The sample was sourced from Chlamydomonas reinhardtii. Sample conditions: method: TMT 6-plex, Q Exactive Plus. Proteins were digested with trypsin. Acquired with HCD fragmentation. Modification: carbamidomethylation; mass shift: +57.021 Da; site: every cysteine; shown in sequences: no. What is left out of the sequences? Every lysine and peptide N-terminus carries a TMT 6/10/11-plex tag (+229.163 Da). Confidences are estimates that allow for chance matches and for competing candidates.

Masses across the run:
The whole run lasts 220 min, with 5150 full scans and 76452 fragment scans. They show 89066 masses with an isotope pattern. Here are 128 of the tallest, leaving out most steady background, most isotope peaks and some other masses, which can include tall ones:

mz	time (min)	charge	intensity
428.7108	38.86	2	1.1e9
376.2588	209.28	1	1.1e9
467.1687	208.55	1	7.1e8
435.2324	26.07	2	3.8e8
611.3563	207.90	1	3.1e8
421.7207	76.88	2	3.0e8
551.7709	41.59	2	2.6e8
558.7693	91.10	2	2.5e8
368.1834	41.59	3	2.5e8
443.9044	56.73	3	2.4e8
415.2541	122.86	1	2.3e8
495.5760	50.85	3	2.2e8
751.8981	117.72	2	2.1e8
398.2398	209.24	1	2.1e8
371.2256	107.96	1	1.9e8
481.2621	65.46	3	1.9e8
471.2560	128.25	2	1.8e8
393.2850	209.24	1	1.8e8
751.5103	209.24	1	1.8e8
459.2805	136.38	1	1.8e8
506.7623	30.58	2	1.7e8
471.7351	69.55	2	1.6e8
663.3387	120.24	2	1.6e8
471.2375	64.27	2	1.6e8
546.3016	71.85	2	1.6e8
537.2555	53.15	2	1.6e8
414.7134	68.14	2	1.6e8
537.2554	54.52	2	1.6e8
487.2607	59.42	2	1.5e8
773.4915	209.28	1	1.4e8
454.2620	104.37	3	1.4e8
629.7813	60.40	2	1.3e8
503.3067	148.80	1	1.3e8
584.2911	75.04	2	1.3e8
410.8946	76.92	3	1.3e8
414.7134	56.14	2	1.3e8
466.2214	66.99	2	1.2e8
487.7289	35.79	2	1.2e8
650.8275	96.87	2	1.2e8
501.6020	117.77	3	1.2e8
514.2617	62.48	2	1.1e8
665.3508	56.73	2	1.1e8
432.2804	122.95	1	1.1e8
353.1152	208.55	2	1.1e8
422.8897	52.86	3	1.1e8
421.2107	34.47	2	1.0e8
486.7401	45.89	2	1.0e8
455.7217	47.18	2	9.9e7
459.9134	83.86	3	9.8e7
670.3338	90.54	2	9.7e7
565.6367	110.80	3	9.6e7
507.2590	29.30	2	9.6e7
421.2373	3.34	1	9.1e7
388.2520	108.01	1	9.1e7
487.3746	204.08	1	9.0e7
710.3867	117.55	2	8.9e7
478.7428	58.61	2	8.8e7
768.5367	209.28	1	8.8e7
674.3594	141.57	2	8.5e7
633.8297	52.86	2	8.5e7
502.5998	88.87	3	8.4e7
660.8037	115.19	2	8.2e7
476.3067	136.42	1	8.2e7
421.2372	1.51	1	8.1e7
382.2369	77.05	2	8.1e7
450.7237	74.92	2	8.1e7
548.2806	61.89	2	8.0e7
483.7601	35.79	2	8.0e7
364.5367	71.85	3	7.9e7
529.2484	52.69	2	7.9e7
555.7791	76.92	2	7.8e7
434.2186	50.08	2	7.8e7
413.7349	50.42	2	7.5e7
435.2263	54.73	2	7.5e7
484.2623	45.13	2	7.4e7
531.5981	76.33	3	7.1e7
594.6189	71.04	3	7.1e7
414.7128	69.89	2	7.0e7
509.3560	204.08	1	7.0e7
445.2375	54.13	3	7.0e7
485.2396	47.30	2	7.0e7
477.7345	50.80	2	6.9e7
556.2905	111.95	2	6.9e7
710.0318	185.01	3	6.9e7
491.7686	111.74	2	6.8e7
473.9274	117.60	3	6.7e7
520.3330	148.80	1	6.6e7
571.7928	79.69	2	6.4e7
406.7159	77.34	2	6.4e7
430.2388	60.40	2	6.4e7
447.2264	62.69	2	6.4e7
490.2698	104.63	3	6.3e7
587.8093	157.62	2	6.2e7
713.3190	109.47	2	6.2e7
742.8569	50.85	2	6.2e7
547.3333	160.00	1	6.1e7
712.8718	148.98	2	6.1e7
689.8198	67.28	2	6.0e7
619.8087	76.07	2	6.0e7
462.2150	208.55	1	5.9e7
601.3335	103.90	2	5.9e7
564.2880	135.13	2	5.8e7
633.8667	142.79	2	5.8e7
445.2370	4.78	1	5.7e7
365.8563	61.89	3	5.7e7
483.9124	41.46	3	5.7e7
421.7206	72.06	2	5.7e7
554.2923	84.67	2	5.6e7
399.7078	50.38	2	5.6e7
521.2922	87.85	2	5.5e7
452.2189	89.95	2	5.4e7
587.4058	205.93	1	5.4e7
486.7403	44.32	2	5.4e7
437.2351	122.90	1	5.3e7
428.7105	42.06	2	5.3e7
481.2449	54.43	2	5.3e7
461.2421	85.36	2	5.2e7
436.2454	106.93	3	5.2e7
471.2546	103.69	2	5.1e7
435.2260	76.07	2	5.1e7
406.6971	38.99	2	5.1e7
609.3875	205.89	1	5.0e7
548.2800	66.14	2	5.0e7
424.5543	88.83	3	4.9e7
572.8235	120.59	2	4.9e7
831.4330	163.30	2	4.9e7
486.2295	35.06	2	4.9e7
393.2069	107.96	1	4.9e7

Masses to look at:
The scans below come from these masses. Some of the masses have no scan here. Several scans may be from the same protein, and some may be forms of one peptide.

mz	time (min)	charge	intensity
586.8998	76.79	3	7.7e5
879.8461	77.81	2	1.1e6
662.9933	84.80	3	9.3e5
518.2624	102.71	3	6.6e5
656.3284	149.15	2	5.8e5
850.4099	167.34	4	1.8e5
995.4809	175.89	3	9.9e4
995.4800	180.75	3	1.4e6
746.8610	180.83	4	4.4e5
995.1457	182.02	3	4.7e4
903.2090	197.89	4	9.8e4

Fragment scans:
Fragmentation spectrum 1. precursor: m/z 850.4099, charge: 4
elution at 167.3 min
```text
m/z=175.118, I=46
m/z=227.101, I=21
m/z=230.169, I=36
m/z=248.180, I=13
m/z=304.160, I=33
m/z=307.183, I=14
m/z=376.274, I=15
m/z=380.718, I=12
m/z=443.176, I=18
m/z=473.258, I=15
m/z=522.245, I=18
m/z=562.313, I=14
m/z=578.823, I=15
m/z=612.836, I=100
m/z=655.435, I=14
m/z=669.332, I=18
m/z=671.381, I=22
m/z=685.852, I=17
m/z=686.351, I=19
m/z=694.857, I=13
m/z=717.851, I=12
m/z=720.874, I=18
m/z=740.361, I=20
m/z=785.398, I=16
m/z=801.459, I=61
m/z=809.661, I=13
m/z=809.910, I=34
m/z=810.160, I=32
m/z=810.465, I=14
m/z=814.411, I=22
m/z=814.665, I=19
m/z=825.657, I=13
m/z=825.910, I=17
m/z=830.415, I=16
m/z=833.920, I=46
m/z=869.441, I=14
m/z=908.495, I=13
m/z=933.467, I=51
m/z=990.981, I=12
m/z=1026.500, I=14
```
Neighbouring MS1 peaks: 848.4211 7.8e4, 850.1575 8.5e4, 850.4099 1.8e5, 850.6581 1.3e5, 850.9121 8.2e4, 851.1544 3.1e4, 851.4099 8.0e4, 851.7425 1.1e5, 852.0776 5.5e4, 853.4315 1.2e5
Peak assignments: y1 (175.12), int. PE (227.10), intact tag (230.17), y2 (304.16), b4-H3PO4^2 (307.18), b5-H3PO4^2 (380.72), int. PETD (443.18), b7-H3PO4^2 (473.26), b7^2 (522.25), y10^2 (562.31), y11^2 (612.84), y5-NH3 (669.33), y5 (686.35), b12-H3PO4^2 (717.85), y13^2 (720.87), y6-NH3 (740.36), y14^2 (785.40), precursor-H3PO4^4 (825.66), precursor-H3PO4^4 13C (825.91), y15^2 (833.92), y16^2 (869.44), y18^2 (933.47), y19^2 (990.98), y20^2 (1026.50)
Best match: SARS(+79.97)FANM(+15.99)GVADGAAPETDTGPLVAPREER picked at isotope +1
Estimated probability: 55%
Alternative assignments: S(+79.97)ARSFANM(+15.99)GVADGAAPETDTGPLVAPREER picked at isotope +1 (45%)
The doubt is over which residue is modified.
From: Cilia- and flagella-associated protein 74 (CFAP74, D4P3R7)

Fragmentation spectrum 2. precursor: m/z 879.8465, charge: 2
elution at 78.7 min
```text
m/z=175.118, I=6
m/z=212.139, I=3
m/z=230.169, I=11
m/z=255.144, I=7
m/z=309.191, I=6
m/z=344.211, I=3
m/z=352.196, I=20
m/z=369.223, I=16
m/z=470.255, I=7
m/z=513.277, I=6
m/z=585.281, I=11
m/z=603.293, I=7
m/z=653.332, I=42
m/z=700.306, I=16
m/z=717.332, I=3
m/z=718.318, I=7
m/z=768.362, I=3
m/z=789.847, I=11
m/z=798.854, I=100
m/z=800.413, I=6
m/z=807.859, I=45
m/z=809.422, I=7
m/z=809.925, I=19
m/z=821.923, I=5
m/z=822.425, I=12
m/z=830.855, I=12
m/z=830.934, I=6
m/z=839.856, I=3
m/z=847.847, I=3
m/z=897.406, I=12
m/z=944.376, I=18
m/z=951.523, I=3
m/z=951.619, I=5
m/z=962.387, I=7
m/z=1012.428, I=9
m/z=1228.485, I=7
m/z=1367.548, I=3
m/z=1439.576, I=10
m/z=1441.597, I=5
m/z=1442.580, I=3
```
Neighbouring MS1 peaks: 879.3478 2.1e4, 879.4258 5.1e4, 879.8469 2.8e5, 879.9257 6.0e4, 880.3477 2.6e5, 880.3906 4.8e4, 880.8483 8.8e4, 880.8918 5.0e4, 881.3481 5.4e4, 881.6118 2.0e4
Peak assignments: y1 (175.12), intact tag (230.17), y2-NH3 (255.14), b2 (344.21), y3-NH3 (352.20), y3 (369.22), b4-H3PO4 (470.26), y5 (513.28), b5-H3PO4 (585.28), y7-CH4SO (653.33), b6-H3PO4 (700.31), y7 (717.33), y8-CH4SO (768.36), precursor-H3PO4^2 (830.86), precursor-CH4SO^2 (847.85), y9-CH4SO (897.41), b8-H3PO4 (944.38), y10-CH4SO (1012.43)
Best match: GGGS(+79.97)DDEDGM(+15.99)GSPPR
Estimated probability: 85%
Alternative assignments: GGGSDDEDGM(+15.99)GS(+79.97)PPR (10%)
The doubt is over which residue is modified.
From: Cilia- and flagella-associated protein 74 (CFAP74, D4P3R7)

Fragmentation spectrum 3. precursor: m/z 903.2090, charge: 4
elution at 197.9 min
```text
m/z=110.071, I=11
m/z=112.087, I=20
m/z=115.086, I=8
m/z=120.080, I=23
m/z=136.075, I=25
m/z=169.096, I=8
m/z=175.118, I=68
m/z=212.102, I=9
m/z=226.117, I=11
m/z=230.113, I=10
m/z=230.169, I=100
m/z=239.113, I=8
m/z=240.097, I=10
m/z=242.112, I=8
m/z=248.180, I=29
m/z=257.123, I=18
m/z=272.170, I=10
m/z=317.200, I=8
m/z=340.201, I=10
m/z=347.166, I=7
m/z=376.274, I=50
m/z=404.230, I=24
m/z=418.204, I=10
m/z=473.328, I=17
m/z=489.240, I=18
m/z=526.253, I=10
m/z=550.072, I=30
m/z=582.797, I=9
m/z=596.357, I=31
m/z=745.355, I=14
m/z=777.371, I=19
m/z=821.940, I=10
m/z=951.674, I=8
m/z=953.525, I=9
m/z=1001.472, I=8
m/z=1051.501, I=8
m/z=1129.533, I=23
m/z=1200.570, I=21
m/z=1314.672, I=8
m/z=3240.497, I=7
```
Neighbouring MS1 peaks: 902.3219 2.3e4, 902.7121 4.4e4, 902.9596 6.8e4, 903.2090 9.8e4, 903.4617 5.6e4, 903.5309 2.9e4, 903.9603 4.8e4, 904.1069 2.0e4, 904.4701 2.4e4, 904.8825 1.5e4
Peak assignments: immonium R-NH3 (112.09), y1 (175.12), intact tag (230.17), b1 (317.20), y3 (347.17), y4 (418.20), y5 (489.24), b4-H3PO4 (596.36), y7 (745.36), b5-H2O (777.37), b7-H3PO4 (953.53), y9 (1001.47), b7 (1051.50), y10 (1129.53), y11 (1200.57)
Best match: SPS(+79.97)LTQQLAATQQSLTATASLAQQQQQAAGDR picked at isotope +2
Estimated probability: 85%
Alternative assignments: something unlisted (15%)
From: Cilia- and flagella-associated protein 74 (CFAP74, D4P3R7)

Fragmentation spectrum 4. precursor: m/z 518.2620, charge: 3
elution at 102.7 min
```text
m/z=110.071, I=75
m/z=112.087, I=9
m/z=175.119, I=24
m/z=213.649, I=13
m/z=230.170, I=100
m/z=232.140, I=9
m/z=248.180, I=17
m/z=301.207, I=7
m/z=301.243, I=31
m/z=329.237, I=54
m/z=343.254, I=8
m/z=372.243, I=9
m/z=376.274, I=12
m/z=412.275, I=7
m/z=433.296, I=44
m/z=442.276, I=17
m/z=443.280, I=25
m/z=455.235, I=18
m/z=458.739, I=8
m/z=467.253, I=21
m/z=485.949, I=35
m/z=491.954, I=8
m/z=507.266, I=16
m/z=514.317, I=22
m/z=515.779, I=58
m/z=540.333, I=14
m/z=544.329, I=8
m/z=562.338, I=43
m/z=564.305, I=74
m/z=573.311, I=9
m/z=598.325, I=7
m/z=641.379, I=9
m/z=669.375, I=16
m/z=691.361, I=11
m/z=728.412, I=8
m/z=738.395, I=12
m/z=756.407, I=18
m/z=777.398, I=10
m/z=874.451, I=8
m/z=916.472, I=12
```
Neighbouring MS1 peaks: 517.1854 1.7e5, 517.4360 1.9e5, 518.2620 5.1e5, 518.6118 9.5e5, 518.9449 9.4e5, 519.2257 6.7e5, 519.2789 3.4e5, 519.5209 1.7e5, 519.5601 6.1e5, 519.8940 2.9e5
Peak assignments: immonium R-NH3 (112.09), y1 (175.12), intact tag (230.17), b1 (301.21), b2 (372.24), y4 (442.28), b3 (443.28), b4 (514.32), y6-H3PO4 (598.33)
Best match: AAAAANGTSS(+79.97)PGIR
Estimated probability: 70%
Alternative assignments: AAAAANGTS(+79.97)SPGIR (25%)
The doubt is over which residue is modified.
From: Cilia- and flagella-associated protein 74 (CFAP74, D4P3R7)

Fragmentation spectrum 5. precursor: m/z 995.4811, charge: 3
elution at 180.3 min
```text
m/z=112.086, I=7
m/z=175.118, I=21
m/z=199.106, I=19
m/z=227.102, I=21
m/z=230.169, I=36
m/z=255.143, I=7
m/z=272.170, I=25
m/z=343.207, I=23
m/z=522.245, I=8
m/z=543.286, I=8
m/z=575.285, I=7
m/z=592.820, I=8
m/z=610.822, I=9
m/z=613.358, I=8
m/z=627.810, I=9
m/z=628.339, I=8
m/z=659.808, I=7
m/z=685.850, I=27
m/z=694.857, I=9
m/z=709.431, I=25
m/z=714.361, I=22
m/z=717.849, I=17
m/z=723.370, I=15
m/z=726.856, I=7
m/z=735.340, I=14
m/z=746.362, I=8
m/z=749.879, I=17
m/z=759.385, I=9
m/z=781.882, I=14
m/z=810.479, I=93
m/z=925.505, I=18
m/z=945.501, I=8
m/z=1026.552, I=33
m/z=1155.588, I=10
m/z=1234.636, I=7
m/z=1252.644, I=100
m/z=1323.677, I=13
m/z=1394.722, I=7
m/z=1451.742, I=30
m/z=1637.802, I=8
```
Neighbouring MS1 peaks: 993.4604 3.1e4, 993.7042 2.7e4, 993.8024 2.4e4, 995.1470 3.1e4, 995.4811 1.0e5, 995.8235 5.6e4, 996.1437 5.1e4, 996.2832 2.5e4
Peak assignments: immonium R-NH3 (112.09), y1 (175.12), int. PE-CO (199.11), int. PE (227.10), intact tag (230.17), y2-NH3 (255.14), y2 (272.17), y3 (343.21), b7^2 (522.25), b9-H3PO4^2 (575.29), b4-H3PO4 (613.36), y7 (709.43), b12-H3PO4^2 (717.85), b13-H3PO4^2 (746.36), b14-H3PO4^2 (781.88), y8 (810.48), y9 (925.51), b7-H3PO4 (945.50), y10 (1026.55), y11 (1155.59), y12-H2O (1234.64), y12 (1252.64), y13 (1323.68), y14 (1394.72), y15 (1451.74), y17 (1637.80)
Best match: SARS(+79.97)FANM(+15.99)GVADGAAPETDTGPLVAPR picked at isotope +1
Estimated probability: 50%
Alternative assignments: S(+79.97)ARSFANM(+15.99)GVADGAAPETDTGPLVAPR picked at isotope +1 (50%)
The doubt is over which residue is modified.
From: Cilia- and flagella-associated protein 74 (CFAP74, D4P3R7)

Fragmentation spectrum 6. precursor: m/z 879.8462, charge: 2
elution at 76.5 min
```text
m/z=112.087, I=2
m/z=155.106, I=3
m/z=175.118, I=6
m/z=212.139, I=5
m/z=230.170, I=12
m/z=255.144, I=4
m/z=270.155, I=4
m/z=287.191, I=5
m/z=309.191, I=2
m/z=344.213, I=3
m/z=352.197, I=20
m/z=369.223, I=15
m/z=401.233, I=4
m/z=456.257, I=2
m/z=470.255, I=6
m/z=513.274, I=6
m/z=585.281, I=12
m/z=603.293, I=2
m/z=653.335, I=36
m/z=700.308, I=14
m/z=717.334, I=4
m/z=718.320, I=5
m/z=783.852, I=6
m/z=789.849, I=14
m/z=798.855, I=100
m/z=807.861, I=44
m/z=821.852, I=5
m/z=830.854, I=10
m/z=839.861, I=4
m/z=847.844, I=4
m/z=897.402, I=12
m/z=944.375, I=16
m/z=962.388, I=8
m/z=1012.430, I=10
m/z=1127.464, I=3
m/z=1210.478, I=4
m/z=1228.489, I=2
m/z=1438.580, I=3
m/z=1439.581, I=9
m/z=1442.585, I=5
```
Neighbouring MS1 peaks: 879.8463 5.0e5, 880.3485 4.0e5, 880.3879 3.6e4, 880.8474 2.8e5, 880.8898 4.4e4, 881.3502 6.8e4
The same precursor as scan 2, but 2 min earlier. The peaks in common include scan 2's b2, y1, y3, y5 and y7.
Peak assignments: immonium R-NH3 (112.09), y1 (175.12), intact tag (230.17), y2-NH3 (255.14), b1 (287.19), b2 (344.21), y3-NH3 (352.20), y3 (369.22), b3 (401.23), y4 (456.26), b4-H3PO4 (470.26), y5 (513.27), b5-H3PO4 (585.28), y7-CH4SO (653.34), b6-H3PO4 (700.31), y7 (717.33), precursor-H3PO4^2 (830.85), precursor-CH4SO^2 (847.84), y9-CH4SO (897.40), b8-H3PO4 (944.38), y10-CH4SO (1012.43)
Best match: GGGS(+79.97)DDEDGM(+15.99)GSPPR
Estimated probability: 99%
Alternative assignments: none
From: Cilia- and flagella-associated protein 74 (CFAP74, D4P3R7)

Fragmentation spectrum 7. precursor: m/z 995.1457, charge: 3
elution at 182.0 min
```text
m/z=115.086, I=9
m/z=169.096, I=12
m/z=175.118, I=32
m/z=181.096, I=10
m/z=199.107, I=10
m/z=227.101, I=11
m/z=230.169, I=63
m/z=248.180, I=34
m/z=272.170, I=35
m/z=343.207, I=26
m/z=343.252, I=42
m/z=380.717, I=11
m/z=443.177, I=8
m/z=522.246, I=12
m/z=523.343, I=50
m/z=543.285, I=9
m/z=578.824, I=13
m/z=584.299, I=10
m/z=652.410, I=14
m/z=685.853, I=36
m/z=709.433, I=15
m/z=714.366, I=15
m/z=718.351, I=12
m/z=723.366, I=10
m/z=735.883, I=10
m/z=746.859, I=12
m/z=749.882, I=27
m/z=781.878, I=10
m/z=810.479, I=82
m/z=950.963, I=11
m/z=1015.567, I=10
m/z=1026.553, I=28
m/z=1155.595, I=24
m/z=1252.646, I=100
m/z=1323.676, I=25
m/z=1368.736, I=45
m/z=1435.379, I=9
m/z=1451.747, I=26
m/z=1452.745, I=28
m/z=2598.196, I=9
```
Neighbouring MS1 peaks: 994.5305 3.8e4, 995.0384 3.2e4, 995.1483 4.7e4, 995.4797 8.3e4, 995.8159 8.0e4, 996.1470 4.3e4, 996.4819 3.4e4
Peak assignments: int. AP (169.10), y1 (175.12), int. PE-CO (199.11), int. PE (227.10), intact tag (230.17), y2 (272.17), y3 (343.21), b5-H3PO4^2 (380.72), int. PETD (443.18), b7^2 (522.25), y6 (652.41), y7 (709.43), b14-H3PO4^2 (781.88), y8 (810.48), y10 (1026.55), y11 (1155.60), y12 (1252.65), y13 (1323.68), y15 (1451.75), y15 13C (1452.75)
Best match: S(+79.97)ARSFANM(+15.99)GVADGAAPETDTGPLVAPR
Estimated probability: 55%
Alternative assignments: SARS(+79.97)FANM(+15.99)GVADGAAPETDTGPLVAPR (45%)
The doubt is over which residue is modified.
From: Cilia- and flagella-associated protein 74 (CFAP74, D4P3R7)

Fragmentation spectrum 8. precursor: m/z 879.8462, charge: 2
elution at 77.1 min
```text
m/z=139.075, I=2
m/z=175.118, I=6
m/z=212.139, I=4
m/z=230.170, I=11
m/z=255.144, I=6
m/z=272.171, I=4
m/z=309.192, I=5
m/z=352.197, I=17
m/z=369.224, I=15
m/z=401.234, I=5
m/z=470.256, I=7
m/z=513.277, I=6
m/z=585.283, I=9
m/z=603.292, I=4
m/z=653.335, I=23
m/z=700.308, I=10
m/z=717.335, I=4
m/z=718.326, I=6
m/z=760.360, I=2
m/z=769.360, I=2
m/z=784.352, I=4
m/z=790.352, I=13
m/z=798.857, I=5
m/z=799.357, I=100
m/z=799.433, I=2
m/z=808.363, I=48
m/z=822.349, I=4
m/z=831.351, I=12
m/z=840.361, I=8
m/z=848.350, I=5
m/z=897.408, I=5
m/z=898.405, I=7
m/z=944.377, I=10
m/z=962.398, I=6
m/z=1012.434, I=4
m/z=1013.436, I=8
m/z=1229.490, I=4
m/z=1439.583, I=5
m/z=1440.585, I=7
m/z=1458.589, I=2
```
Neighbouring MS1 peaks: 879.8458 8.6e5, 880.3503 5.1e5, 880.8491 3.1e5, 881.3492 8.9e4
Same precursor as scan 6. Shared peaks include scan 6's b3, y1, y3, y5 and y7.
Peak assignments: y1 (175.12), intact tag (230.17), y2-NH3 (255.14), y2 (272.17), y3-NH3 (352.20), y3 (369.22), b3 (401.23), b4-H3PO4 (470.26), y5 (513.28), b5-H3PO4 (585.28), y7-CH4SO (653.34), b6-H3PO4 (700.31), y7 (717.34), y9-CH4SO (897.41), b8-H3PO4 (944.38), y10-CH4SO (1012.43)
Best match: GGGS(+79.97)DDEDGM(+15.99)GSPPR
Estimated probability: 90%
Alternative assignments: GGGSDDEDGM(+15.99)GS(+79.97)PPR (5%)
The doubt is over which residue is modified.
From: Cilia- and flagella-associated protein 74 (CFAP74, D4P3R7)

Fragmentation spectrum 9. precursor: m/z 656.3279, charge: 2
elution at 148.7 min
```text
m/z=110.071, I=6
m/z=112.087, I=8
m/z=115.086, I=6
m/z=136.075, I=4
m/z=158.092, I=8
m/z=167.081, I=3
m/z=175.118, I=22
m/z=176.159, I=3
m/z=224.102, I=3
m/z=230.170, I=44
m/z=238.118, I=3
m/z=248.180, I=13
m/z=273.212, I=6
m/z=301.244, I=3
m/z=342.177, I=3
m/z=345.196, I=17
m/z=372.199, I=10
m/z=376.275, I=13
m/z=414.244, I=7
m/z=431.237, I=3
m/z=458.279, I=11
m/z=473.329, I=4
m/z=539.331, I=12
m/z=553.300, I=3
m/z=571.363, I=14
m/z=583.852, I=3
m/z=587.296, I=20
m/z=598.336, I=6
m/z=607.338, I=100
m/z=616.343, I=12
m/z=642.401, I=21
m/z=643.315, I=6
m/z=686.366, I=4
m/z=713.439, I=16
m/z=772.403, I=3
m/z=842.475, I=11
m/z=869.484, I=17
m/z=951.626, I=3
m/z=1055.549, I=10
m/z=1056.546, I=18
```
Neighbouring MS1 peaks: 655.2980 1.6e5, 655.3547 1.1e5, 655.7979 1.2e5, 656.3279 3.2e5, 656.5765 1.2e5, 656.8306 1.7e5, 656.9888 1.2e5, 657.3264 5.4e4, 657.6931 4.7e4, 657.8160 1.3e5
Peak assignments: immonium R-NH3 (112.09), y1-NH3 (158.09), y1 (175.12), intact tag (230.17), b1 (345.20), y3-H3PO4 (372.20), b2 (458.28), b3 (571.36), precursor-H3PO4^2 (607.34), b4 (642.40), y6-H3PO4 (643.32), b5 (713.44), b6 (842.48), y8-H3PO4 (869.48)
Best match: DLLAAEQS(+79.97)R
Estimated probability: 99%
Alternative assignments: none
From: Cilia- and flagella-associated protein 74 (CFAP74, D4P3R7)

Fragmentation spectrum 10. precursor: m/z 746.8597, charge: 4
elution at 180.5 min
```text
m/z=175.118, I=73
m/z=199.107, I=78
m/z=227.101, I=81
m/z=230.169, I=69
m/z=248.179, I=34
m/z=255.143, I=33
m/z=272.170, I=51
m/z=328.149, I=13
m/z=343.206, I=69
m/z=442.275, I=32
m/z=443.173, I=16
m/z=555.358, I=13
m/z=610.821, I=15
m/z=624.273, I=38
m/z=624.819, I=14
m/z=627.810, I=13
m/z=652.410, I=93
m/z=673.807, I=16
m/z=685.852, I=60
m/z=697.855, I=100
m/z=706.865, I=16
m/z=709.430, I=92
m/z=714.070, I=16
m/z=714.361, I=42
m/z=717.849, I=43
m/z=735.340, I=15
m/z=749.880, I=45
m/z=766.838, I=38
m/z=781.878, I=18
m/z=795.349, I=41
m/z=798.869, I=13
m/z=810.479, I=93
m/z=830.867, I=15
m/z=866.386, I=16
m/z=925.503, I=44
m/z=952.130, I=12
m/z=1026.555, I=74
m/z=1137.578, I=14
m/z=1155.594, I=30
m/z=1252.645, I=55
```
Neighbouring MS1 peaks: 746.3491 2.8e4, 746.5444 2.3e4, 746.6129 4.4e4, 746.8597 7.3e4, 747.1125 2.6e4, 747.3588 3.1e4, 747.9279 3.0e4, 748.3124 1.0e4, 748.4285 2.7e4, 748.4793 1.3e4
Peak assignments: y1 (175.12), int. PE-CO (199.11), int. PE (227.10), intact tag (230.17), y2-NH3 (255.14), y2 (272.17), int. PET (328.15), y3 (343.21), y4 (442.28), int. PETD (443.17), y5 (555.36), b9^2 (624.27), b10-H3PO4^2 (624.82), y6 (652.41), b10^2 (673.81), y7 (709.43), b12-H3PO4^2 (717.85), b12^2 (766.84), b14-H3PO4^2 (781.88), b13^2 (795.35), y8 (810.48), b14^2 (830.87), b15^2 (866.39), y9 (925.50), y10 (1026.56), y11-H2O (1137.58), y11 (1155.59), y12 (1252.65)
Best match: SARS(+79.97)FANM(+15.99)GVADGAAPETDTGPLVAPR picked at isotope +1
Estimated probability: 50%
Alternative assignments: S(+79.97)ARSFANM(+15.99)GVADGAAPETDTGPLVAPR picked at isotope +1 (45%)
The doubt is over which residue is modified.
From: Cilia- and flagella-associated protein 74 (CFAP74, D4P3R7)

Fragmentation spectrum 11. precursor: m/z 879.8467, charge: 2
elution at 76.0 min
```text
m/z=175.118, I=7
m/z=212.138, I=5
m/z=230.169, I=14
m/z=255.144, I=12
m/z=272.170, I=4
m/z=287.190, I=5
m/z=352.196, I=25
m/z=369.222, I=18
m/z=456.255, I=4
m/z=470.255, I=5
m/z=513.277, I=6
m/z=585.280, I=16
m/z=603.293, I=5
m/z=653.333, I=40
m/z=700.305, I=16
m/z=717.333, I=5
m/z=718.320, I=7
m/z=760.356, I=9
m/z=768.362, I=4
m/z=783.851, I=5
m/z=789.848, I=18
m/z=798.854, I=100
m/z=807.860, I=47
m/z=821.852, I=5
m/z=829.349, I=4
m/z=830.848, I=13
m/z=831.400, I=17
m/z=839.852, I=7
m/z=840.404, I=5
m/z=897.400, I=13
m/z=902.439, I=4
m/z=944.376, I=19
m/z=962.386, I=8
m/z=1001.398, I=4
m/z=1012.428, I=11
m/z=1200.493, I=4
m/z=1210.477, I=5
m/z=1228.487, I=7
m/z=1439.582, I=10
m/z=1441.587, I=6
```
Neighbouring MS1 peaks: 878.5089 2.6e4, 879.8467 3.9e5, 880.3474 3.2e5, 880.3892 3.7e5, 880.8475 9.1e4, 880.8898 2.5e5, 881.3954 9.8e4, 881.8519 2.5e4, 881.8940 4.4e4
Same precursor as scan 2, but 3 min earlier. Shared peaks include that scan's y1, y3, y5 and y7.
Peak assignments: y1 (175.12), intact tag (230.17), y2-NH3 (255.14), y2 (272.17), b1 (287.19), y3-NH3 (352.20), y3 (369.22), y4 (456.26), b4-H3PO4 (470.26), y5 (513.28), b5-H3PO4 (585.28), y7-CH4SO (653.33), b6-H3PO4 (700.31), y7 (717.33), y8-CH4SO (768.36), b7-H3PO4 (829.35), precursor-H3PO4^2 (830.85), y9-CH4SO (897.40), b8-H3PO4 (944.38), b9-H3PO4 (1001.40), y10-CH4SO (1012.43)
Best match: GGGS(+79.97)DDEDGM(+15.99)GSPPR
Estimated probability: 99%
Alternative assignments: none
From: Cilia- and flagella-associated protein 74 (CFAP74, D4P3R7)

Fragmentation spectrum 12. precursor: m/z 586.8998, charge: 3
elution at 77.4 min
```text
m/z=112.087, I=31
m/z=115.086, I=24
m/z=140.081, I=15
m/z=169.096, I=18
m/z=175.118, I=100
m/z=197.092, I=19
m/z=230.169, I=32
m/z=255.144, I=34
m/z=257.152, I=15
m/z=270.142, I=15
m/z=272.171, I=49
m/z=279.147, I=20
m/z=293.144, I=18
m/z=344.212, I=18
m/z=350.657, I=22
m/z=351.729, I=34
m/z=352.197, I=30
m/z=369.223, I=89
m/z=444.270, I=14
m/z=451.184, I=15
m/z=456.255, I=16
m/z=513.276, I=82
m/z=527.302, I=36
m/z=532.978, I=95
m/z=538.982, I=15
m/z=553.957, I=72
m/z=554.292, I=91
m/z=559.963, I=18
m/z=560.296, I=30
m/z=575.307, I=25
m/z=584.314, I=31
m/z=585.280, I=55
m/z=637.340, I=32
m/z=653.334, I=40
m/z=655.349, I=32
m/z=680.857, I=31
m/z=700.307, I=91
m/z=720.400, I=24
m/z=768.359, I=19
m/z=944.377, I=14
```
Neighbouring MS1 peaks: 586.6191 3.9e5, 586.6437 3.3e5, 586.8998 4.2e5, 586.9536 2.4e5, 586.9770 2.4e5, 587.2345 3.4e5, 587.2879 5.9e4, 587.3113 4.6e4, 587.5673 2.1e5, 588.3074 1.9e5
The same neutral mass as scan 6, in a different charge state. Recurring here: scan 6's b2, y1, y3, y4 and y5.
Peak assignments: immonium R-NH3 (112.09), y1 (175.12), intact tag (230.17), y2-NH3 (255.14), y2 (272.17), b2 (344.21), y7-NH3^2 (350.66), y3-NH3 (352.20), y3 (369.22), y4 (456.26), y5 (513.28), b5-H3PO4 (585.28), y7-CH4SO (653.33), b6-H3PO4 (700.31), y8-CH4SO (768.36), b8-H3PO4 (944.38)
Best match: GGGS(+79.97)DDEDGM(+15.99)GSPPR
Estimated probability: 99%
Alternative assignments: none
From: Cilia- and flagella-associated protein 74 (CFAP74, D4P3R7)

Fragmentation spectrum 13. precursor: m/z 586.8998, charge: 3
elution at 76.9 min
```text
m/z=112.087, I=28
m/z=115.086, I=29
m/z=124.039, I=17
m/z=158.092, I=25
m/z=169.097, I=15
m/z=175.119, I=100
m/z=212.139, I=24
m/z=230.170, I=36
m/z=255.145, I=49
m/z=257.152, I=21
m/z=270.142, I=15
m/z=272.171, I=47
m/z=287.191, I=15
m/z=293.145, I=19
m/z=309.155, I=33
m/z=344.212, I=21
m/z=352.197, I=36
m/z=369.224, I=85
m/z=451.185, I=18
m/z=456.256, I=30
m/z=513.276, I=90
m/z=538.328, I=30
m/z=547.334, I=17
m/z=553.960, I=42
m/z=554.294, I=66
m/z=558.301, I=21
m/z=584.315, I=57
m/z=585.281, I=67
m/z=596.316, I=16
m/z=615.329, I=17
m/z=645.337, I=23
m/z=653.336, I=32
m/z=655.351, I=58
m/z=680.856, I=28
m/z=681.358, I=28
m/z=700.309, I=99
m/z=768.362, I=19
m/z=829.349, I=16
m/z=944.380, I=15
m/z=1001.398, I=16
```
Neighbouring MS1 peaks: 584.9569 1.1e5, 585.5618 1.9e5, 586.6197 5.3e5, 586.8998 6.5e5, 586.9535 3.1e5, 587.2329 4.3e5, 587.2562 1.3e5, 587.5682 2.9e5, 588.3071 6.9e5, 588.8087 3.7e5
The same precursor as scan 12. The peaks in common include that scan's b2, y1, y2, y3, y4 and y5.
Peak assignments: immonium R-NH3 (112.09), y1-NH3 (158.09), y1 (175.12), intact tag (230.17), y2-NH3 (255.15), y2 (272.17), b1 (287.19), b2 (344.21), y3-NH3 (352.20), y3 (369.22), y4 (456.26), y5 (513.28), b5-H3PO4 (585.28), y6-CH4SO (596.32), y7-CH4SO (653.34), b6-H3PO4 (700.31), y8-CH4SO (768.36), b7-H3PO4 (829.35), b8-H3PO4 (944.38), b9-H3PO4 (1001.40)
Best match: GGGS(+79.97)DDEDGM(+15.99)GSPPR
Estimated probability: 99%
Alternative assignments: none
From: Cilia- and flagella-associated protein 74 (CFAP74, D4P3R7)

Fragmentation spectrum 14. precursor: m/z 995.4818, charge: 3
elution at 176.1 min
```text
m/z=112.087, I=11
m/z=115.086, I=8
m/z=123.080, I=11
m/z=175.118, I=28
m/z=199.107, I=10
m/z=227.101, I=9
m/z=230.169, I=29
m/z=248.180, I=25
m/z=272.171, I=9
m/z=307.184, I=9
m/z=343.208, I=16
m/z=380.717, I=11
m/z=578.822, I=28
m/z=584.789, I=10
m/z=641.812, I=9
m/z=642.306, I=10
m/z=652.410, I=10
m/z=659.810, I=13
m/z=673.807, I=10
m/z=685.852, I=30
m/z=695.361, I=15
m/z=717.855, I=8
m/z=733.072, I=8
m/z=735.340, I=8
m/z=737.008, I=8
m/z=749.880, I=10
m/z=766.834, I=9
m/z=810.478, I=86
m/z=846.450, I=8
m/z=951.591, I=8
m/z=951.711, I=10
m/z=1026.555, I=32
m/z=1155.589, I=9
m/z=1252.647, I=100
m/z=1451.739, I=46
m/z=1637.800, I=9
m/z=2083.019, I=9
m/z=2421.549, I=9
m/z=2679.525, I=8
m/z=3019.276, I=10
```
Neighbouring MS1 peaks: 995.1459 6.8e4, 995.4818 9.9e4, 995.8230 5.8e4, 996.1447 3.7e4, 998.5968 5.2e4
Peak assignments: immonium R-NH3 (112.09), y1 (175.12), int. PE-CO (199.11), int. PE (227.10), intact tag (230.17), y2 (272.17), b4-H3PO4^2 (307.18), y3 (343.21), b5-H3PO4^2 (380.72), y6 (652.41), b10^2 (673.81), b12-H3PO4^2 (717.86), b12^2 (766.83), y8 (810.48), y10 (1026.56), y11 (1155.59), y12 (1252.65), y15 (1451.74), y17 (1637.80)
Best match: SARS(+79.97)FANM(+15.99)GVADGAAPETDTGPLVAPR picked at isotope +1
Estimated probability: 50%
Alternative assignments: S(+79.97)ARSFANM(+15.99)GVADGAAPETDTGPLVAPR picked at isotope +1 (35%)
The doubt is over which residue is modified.
From: Cilia- and flagella-associated protein 74 (CFAP74, D4P3R7)

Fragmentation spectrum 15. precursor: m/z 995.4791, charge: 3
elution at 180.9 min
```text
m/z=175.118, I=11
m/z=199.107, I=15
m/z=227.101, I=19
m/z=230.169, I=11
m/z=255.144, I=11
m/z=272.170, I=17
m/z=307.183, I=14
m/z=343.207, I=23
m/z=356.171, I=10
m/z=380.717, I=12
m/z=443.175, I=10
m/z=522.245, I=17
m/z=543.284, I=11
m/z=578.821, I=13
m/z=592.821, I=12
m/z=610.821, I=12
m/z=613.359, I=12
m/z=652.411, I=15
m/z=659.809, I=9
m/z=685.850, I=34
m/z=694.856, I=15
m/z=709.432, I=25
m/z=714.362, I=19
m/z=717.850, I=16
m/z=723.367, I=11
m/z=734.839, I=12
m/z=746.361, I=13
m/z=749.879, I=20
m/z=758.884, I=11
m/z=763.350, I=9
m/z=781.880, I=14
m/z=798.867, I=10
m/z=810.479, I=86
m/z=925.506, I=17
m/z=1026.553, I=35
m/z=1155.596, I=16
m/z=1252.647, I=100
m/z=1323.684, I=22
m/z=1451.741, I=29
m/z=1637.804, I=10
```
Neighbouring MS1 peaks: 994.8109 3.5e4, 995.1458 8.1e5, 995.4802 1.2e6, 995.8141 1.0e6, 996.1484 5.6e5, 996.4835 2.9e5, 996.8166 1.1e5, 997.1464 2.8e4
Peak assignments: y1 (175.12), int. PE-CO (199.11), int. PE (227.10), intact tag (230.17), y2-NH3 (255.14), y2 (272.17), b4-H3PO4^2 (307.18), y3 (343.21), b4^2 (356.17), b5-H3PO4^2 (380.72), int. PETD (443.18), b7^2 (522.25), b4-H3PO4 (613.36), y6 (652.41), y7 (709.43), b12-H3PO4^2 (717.85), b13-H3PO4^2 (746.36), b14-H3PO4^2 (781.88), y8 (810.48), y9 (925.51), y10 (1026.55), y11 (1155.60), y12 (1252.65), y13 (1323.68), y15 (1451.74), y17 (1637.80)
Best match: SARS(+79.97)FANM(+15.99)GVADGAAPETDTGPLVAPR picked at isotope +1
Estimated probability: 70%
Alternative assignments: S(+79.97)ARSFANM(+15.99)GVADGAAPETDTGPLVAPR picked at isotope +1 (30%)
The doubt is over which residue is modified.
From: Cilia- and flagella-associated protein 74 (CFAP74, D4P3R7)

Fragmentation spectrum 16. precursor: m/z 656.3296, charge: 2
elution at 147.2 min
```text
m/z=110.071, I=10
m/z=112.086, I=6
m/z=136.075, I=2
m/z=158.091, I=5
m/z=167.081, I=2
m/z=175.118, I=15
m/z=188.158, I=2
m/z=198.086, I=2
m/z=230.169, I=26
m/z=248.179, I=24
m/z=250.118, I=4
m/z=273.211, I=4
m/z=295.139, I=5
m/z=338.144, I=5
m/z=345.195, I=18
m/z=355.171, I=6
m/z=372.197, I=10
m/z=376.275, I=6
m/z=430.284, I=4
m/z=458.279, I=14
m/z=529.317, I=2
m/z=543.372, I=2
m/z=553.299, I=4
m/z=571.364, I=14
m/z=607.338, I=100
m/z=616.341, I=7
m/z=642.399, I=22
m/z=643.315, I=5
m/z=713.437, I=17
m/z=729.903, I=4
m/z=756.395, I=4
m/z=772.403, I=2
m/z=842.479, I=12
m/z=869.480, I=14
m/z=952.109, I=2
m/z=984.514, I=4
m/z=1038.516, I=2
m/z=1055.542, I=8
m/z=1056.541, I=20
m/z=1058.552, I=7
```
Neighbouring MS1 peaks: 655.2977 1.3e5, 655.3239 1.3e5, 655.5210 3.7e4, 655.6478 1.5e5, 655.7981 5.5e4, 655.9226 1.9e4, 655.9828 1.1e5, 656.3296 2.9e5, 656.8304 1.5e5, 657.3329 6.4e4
Same precursor as scan 9, but 2 min earlier. Shared peaks include scan 9's b1, b2, b3, b4, b5, b6 and y1.
Peak assignments: immonium R-NH3 (112.09), y1-NH3 (158.09), y1 (175.12), intact tag (230.17), b1 (345.20), y3-H3PO4 (372.20), a2 (430.28), b2 (458.28), a3 (543.37), b3 (571.36), precursor-H3PO4^2 (607.34), b4 (642.40), y6-H3PO4 (643.32), b5 (713.44), y7-H3PO4 (756.40), b6 (842.48), y8-H3PO4 (869.48)
Best match: DLLAAEQS(+79.97)R
Estimated probability: 99%
Alternative assignments: none
From: Cilia- and flagella-associated protein 74 (CFAP74, D4P3R7)

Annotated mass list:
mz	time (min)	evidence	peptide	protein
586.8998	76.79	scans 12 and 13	GGGS(+79.97)DDEDGM(+15.99)GSPPR	CFAP74
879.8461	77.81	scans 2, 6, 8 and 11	GGGS(+79.97)DDEDGM(+15.99)GSPPR	CFAP74
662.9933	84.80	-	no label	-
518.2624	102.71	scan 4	AAAAANGTSS(+79.97)PGIR (site uncertain)	CFAP74
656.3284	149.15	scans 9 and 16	DLLAAEQS(+79.97)R	CFAP74
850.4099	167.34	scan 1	SARS(+79.97)FANM(+15.99)GVADGAAPETDTGPLVAPREER picked at isotope +1 (site uncertain)	CFAP74
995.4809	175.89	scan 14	SARS(+79.97)FANM(+15.99)GVADGAAPETDTGPLVAPR picked at isotope +1 (site uncertain)	CFAP74
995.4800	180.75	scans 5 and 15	SARS(+79.97)FANM(+15.99)GVADGAAPETDTGPLVAPR picked at isotope +1 (site uncertain)	CFAP74
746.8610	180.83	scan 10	SARS(+79.97)FANM(+15.99)GVADGAAPETDTGPLVAPR picked at isotope +1 (site uncertain)	CFAP74
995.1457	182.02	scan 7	S(+79.97)ARSFANM(+15.99)GVADGAAPETDTGPLVAPR (site uncertain)	CFAP74
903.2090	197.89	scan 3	SPS(+79.97)LTQQLAATQQSLTATASLAQQQQQAAGDR picked at isotope +2	CFAP74

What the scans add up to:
- Scans 1, 2, 3, 4, 5, 6, 7, 8, 9, 10, 11, 12, 13, 14, 15 and 16: 6 peptides of Cilia- and flagella-associated protein 74 (CFAP74, D4P3R7). These scans cover residues 63-76, 302-310, 518-564 and 794-823 of its 1940 residues.